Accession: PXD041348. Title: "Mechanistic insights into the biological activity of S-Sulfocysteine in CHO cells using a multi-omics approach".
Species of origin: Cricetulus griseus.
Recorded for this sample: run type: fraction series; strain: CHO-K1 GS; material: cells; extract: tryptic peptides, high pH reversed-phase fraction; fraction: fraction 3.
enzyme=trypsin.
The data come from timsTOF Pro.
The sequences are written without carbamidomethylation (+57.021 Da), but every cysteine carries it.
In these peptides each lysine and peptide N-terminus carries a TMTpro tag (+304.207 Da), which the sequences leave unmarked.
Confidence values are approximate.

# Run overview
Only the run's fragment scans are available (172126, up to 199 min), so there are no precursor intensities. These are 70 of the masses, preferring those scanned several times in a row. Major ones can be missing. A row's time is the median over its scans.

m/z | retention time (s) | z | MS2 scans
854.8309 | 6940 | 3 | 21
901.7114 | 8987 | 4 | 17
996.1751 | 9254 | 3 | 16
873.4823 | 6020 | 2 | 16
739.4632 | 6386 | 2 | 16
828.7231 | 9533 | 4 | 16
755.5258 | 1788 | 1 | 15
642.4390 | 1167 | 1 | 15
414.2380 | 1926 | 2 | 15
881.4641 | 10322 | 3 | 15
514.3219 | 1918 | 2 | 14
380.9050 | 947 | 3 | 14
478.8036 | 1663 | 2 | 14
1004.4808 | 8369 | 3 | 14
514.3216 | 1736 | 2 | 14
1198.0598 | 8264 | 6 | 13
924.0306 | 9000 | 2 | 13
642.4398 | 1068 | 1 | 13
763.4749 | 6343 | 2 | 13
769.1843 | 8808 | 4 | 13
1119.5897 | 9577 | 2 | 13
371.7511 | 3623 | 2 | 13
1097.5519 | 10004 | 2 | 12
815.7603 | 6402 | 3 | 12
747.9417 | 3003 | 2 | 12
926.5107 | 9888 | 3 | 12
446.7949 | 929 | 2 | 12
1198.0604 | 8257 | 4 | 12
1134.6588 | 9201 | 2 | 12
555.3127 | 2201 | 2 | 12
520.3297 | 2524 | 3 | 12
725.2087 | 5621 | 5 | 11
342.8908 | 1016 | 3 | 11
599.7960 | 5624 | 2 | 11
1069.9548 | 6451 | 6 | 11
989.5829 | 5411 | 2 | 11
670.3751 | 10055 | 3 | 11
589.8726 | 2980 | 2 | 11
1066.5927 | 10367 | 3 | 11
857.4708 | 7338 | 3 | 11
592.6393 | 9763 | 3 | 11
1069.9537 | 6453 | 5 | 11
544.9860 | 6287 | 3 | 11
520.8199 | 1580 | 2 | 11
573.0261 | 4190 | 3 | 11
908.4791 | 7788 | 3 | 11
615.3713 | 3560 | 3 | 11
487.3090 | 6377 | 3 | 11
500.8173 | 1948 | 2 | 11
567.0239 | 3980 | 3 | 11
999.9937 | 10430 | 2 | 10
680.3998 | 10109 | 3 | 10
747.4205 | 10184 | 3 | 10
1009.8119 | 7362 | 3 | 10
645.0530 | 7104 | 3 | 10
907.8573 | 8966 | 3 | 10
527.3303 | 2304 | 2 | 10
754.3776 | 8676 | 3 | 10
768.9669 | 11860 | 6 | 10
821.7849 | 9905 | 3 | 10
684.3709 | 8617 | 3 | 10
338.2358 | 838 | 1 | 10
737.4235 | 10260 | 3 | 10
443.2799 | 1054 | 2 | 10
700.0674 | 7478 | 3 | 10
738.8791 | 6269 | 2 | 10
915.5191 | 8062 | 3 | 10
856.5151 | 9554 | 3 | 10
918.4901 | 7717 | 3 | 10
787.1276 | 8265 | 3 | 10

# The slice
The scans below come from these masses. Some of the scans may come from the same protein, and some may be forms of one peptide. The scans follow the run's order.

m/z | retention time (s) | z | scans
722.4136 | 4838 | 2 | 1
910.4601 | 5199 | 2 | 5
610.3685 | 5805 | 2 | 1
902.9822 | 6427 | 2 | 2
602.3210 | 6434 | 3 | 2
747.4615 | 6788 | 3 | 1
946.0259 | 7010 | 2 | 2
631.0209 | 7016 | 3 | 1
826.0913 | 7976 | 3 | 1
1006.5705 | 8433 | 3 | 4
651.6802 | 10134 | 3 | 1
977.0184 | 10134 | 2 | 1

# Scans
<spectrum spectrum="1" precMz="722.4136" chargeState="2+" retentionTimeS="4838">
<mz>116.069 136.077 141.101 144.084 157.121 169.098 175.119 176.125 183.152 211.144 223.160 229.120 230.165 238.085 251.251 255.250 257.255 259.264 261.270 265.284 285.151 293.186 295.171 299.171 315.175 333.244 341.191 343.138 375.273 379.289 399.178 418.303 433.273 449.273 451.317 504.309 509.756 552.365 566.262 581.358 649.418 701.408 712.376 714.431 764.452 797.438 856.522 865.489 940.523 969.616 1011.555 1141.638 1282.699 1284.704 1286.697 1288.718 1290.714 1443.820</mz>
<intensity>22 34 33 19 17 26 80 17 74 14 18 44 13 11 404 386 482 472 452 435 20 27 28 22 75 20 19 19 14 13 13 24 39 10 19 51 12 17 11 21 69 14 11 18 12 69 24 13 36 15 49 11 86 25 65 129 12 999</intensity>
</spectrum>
Proposed peptide: QAPIAALGQDR (confidence 90%)
Annotation:
175.119 y1
940.523 y9
1011.555 y10
433.273 b1
504.309 b2
856.522 b6
969.616 b7
712.376 y7-18
1443.820 parent

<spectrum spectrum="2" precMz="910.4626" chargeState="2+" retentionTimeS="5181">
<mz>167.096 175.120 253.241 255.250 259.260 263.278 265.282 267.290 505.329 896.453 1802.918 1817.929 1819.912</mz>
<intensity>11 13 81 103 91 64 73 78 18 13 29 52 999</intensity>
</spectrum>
Proposed peptide: LSPPNSSSSSFSYR (confidence 60%)
Annotation:
175.120 y1
505.329 b2
1819.912 parent

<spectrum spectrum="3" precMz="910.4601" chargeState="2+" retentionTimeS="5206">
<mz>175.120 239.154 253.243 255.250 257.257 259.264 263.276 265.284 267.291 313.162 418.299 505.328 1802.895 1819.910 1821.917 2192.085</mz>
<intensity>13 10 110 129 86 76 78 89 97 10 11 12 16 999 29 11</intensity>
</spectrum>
Proposed peptide: LSPPNSSSSSFSYR (confidence 60%)
Annotation:
175.120 y1
418.299 b1
505.328 b2
1819.910 parent

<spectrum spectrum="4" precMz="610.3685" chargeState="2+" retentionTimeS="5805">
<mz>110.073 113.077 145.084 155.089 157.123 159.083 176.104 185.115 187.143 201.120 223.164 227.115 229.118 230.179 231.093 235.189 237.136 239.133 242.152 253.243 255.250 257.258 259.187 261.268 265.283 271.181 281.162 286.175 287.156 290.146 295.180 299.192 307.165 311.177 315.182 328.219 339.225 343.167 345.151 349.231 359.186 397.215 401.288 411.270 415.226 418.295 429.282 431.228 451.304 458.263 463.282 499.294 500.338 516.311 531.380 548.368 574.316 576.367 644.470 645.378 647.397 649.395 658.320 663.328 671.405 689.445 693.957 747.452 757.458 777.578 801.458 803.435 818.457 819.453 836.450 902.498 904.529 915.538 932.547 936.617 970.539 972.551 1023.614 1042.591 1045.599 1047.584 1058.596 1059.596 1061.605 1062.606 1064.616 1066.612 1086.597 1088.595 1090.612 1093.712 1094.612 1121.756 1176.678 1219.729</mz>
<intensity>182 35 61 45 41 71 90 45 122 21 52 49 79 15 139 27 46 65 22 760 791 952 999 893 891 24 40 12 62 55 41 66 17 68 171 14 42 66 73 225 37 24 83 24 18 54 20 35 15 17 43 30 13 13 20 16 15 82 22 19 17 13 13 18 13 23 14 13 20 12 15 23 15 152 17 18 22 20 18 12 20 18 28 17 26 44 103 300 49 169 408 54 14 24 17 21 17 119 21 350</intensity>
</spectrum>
Proposed peptide: GTLAGDILR (confidence 90%)
Annotation:
401.288 y3
516.311 y4
757.458 y7
463.282 b2
576.367 b3
647.397 b4
819.453 b6
932.547 b7
271.181 y2-17
499.294 y4-17
548.368 a3
1219.729 parent

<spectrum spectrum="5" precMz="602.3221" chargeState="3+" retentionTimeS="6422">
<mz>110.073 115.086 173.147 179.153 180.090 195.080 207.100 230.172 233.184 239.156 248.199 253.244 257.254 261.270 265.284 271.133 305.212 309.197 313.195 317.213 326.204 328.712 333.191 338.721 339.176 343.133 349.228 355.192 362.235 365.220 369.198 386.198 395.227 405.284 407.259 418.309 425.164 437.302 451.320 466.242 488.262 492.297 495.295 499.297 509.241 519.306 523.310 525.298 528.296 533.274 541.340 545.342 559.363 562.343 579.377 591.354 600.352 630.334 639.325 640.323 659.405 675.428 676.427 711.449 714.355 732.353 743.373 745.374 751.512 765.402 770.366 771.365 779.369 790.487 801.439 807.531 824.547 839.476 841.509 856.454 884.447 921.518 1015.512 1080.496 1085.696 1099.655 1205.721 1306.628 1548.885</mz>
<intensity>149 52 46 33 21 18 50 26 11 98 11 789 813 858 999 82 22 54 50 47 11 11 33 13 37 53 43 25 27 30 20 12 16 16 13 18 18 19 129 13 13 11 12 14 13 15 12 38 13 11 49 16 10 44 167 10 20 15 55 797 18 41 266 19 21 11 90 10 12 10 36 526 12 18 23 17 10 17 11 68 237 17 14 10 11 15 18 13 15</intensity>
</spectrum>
Proposed peptide: GYDMLMNPQK (confidence 99%)
Annotation:
451.320 y1
579.377 y2
676.427 y3
338.721 y3(2+)
921.518 y5
362.235 b1
525.298 b2
640.323 b3
771.365 b4
884.447 b5
562.343 y2-17
659.405 y3-17
743.373 a4
856.454 a5
305.212 tag ion

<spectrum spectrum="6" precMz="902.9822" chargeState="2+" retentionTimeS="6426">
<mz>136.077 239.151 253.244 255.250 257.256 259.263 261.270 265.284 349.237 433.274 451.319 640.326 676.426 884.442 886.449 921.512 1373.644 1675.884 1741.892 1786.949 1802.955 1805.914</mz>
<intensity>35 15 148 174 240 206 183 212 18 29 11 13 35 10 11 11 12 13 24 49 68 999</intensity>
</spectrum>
The same neutral mass as scan 5, at another charge and at about the same time. Recurring here: that scan's b3, b5, y1, y3 and y5.
Proposed peptide: GYDMLMNPQK (confidence 90%)
Annotation:
451.319 y1
676.426 y3
921.512 y5
640.326 b3
884.442 b5
136.077 Imm-Y

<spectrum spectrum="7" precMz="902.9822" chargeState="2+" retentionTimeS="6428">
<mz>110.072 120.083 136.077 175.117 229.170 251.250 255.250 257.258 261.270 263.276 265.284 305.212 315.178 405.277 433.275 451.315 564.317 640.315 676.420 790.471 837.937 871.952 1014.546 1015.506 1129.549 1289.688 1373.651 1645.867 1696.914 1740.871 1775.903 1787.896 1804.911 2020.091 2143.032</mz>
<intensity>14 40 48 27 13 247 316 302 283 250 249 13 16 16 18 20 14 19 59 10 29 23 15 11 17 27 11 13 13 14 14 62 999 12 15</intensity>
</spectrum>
The same precursor as scan 6 and at about the same time. Shared peaks include that scan's b3, y1 and y3.
Proposed peptide: GYDMLMNPQK (confidence 90%)
Annotation:
451.315 y1
676.420 y3
790.471 y4
640.315 b3
1015.506 b6
1129.549 b7
136.077 Imm-Y
305.212 tag ion

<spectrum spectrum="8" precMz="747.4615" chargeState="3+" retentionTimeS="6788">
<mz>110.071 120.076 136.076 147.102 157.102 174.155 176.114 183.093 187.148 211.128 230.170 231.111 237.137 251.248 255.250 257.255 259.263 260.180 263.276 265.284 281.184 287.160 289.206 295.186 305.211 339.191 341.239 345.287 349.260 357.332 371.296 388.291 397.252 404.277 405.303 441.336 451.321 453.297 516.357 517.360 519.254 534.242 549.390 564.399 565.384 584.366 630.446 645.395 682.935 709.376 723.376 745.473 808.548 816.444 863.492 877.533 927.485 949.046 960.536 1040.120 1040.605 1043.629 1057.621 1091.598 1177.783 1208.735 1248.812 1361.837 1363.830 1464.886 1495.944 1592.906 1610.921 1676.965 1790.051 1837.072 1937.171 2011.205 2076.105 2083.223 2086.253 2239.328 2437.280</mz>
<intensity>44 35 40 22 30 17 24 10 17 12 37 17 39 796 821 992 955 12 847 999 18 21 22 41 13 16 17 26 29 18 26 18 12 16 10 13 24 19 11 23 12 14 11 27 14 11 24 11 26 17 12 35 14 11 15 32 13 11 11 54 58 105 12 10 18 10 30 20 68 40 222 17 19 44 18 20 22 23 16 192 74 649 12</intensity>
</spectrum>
Proposed peptide: VLLDKADEPSLK (confidence 90%)
Annotation:
451.321 y1
564.399 y2
877.533 y5
1610.921 y9
1837.072 y11
404.277 b1
517.360 b2
630.446 b3
745.473 b4
1177.783 b5
1248.812 b6
1363.830 b7
1676.965 b10
1790.051 b11
1592.906 y9-18
305.211 tag ion

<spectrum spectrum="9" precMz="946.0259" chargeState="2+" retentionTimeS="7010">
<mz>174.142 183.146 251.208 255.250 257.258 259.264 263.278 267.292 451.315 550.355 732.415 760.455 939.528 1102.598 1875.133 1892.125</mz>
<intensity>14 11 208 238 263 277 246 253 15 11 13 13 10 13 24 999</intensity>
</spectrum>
Proposed peptide: STGPISVAEYMK (confidence 60%)
Annotation:
451.315 y1
760.455 b5

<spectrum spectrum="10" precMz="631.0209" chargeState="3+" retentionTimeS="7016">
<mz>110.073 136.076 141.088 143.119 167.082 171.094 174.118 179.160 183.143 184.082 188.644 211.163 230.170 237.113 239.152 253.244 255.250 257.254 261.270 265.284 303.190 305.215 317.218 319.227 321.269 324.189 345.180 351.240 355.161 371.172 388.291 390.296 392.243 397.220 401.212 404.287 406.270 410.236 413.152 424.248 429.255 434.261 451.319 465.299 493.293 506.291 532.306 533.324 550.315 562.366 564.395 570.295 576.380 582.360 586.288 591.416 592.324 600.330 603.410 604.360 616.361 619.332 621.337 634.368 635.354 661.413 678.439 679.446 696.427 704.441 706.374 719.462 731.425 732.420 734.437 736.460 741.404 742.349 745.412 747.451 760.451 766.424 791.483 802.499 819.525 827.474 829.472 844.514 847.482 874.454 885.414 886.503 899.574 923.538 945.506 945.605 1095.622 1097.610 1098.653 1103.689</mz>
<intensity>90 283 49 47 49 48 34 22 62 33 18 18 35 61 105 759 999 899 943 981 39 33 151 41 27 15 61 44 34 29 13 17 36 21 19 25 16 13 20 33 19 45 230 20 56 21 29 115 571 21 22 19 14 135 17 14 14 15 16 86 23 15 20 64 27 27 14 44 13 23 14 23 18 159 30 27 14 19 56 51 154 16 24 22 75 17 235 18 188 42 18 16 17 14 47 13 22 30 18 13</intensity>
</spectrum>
Proposed peptide: STGPISVAEYMK (confidence 99%)
Annotation:
451.319 y1
582.360 y2
945.506 y5
392.243 b1
493.293 b2
550.315 b3
760.451 b5
847.482 b6
741.404 y11-18(2+)
532.306 b3-18
829.472 b6-18
465.299 a2
136.076 Imm-Y
305.215 tag ion

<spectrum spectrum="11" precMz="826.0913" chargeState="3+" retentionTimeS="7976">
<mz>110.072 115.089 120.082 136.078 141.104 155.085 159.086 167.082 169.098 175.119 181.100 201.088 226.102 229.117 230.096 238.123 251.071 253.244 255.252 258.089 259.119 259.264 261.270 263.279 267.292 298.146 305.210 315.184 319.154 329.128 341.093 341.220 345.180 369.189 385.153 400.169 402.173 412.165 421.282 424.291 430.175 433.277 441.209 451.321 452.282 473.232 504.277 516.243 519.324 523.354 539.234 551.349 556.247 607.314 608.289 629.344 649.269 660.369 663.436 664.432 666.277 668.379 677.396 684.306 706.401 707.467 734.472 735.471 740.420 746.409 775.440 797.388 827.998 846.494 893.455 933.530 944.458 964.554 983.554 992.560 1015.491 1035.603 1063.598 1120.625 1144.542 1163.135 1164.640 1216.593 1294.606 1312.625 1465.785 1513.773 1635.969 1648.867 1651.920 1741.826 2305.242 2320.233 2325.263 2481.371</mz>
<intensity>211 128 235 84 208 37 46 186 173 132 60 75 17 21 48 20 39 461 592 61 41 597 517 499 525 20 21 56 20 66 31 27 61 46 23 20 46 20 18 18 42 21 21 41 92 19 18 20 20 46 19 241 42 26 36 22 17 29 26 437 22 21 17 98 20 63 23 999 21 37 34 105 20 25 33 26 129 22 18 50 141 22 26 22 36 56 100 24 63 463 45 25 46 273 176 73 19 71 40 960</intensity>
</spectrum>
Proposed peptide: FVLAPCATPAEAFIQHDER (confidence 99%)
Annotation:
175.119 y1
556.247 y4
684.306 y5
797.388 y6
944.458 y7
1015.491 y8
1144.542 y9
608.289 y10(2+)
1312.625 y11
452.282 b1
551.349 b2
664.432 b3
735.471 b4
992.560 b6
1063.598 b7
1164.640 b8
1294.606 y11-18
424.291 a1
523.354 a2
964.554 a6
1035.603 a7
329.128 int(APC)
430.175 int(PCAT)
516.243 int(PAEAF)
110.072 Imm-H
120.082 Imm-F

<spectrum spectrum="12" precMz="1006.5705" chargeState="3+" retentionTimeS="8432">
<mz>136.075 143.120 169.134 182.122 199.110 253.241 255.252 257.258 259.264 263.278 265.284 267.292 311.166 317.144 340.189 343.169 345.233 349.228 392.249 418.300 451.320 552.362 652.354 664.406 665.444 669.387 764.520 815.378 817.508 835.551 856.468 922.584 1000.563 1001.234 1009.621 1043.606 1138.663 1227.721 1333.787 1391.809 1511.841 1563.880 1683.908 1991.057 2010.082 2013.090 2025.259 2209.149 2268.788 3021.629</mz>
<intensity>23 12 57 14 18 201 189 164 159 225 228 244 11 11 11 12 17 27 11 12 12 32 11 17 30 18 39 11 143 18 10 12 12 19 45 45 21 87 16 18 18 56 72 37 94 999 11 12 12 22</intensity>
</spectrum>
Proposed peptide: IITGGAPELAVEGNGPVESSAVLTK (confidence 99%)
Annotation:
451.320 y1
552.362 y2
665.444 y3
764.520 y4
835.551 y5
922.584 y6
1009.621 y7
1138.663 y8
1391.809 y11
418.300 b1
817.508 b6
1043.606 b8
1227.721 b10
1683.908 b15
1991.057 b18-18
1000.563 parent-18(3+)

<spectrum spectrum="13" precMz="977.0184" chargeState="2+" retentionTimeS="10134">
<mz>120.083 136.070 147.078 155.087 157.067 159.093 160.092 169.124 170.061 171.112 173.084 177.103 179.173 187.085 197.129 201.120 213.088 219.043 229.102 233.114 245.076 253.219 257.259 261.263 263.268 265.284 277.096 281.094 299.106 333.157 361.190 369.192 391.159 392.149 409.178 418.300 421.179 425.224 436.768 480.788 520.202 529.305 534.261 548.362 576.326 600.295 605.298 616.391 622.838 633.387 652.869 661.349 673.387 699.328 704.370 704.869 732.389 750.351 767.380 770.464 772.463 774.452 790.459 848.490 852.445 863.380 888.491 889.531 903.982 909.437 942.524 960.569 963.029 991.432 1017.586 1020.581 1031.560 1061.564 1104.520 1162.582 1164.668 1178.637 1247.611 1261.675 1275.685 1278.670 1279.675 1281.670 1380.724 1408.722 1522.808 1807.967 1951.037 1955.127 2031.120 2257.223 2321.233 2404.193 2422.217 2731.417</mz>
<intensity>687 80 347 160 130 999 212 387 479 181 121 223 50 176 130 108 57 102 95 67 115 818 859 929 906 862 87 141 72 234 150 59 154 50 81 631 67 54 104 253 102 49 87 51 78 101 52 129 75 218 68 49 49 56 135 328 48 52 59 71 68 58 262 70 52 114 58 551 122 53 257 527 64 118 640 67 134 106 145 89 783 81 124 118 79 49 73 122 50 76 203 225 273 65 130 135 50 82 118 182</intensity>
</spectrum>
Proposed peptide: IPTSSVAGFDELVWQ (confidence 99%)
Annotation:
147.078 y1
333.157 y2
418.300 b1
616.391 b3
790.459 b5
889.531 b6
960.569 b7
1017.586 b8
1164.668 b9
1279.675 b10
1408.722 b11
772.463 b5-18
1261.675 b10-18
1380.724 a11
391.159 int(AGFD)
120.083 Imm-F
159.093 Imm-W
Likely interfering peptide: QLSPTEAFPVLVGDMDNSGSLNAQIIHQLSPGLR, charge 4, m/z 978.02; its peaks: y5 529.305, b3 633.387, b8 1178.637, b9 1275.685, y23 2422.217, y26 2731.417

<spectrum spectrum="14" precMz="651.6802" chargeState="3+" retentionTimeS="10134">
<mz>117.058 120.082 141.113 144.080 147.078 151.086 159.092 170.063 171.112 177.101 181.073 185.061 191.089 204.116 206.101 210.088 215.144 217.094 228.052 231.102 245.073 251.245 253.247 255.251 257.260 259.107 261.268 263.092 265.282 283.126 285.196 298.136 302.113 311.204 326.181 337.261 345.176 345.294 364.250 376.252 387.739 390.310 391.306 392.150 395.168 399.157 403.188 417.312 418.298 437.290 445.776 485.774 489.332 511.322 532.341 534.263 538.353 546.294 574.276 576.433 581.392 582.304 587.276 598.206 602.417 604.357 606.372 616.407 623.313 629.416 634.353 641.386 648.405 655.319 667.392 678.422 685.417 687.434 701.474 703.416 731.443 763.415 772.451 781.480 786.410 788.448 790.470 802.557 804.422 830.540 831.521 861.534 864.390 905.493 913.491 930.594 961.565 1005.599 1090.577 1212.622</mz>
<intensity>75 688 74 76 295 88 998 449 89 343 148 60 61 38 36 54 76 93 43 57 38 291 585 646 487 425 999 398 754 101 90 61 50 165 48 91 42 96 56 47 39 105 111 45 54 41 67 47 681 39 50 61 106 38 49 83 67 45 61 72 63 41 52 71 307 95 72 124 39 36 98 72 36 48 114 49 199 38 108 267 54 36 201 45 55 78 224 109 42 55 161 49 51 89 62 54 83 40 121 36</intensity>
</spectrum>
The same neutral mass as scan 13, at another charge and at about the same time. Recurring here: that scan's b1, b5 and y1.
Proposed peptide: IPTSSVAGFDELVWQ (confidence 90%)
Annotation:
147.078 y1
418.298 b1
616.407 b3
790.470 b5
685.417 b4-18
772.451 b5-18
390.310 a1
345.176 int(SSVA)
120.082 Imm-F
159.092 Imm-W

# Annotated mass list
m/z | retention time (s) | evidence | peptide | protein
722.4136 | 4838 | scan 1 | QAPIAALGQDR | Emd
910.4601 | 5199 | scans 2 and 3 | LSPPNSSSSSFSYR (uncertain) | Emd, if the peptide is right
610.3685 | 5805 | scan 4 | GTLAGDILR | Ndufaf7
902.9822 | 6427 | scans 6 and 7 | GYDMLMNPQK | Ndufaf7
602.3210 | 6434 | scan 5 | GYDMLMNPQK | Ndufaf7
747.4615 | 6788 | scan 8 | VLLDKADEPSLK | Ndufaf7
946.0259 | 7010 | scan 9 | STGPISVAEYMK (uncertain) | Ndufaf7, if the peptide is right
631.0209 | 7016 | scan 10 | STGPISVAEYMK | Ndufaf7
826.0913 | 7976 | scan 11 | FVLAPCATPAEAFIQHDER | Ndufaf7
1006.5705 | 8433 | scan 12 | IITGGAPELAVEGNGPVESSAVLTK | Cstf3
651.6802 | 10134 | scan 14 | IPTSSVAGFDELVWQ | Ndufaf7
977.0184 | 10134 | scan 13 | IPTSSVAGFDELVWQ | Ndufaf7

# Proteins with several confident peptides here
- Scans 4, 5, 6, 7, 8, 10, 11, 13 and 14: 6 peptides of Protein arginine methyltransferase NDUFAF7 (Ndufaf7, A0A9J7GFV5). These scans cover residues 72-83, 147-155, 269-287, 390-401, 407-416 and 446-460 of its 460 residues. Scan 9 may belong here too.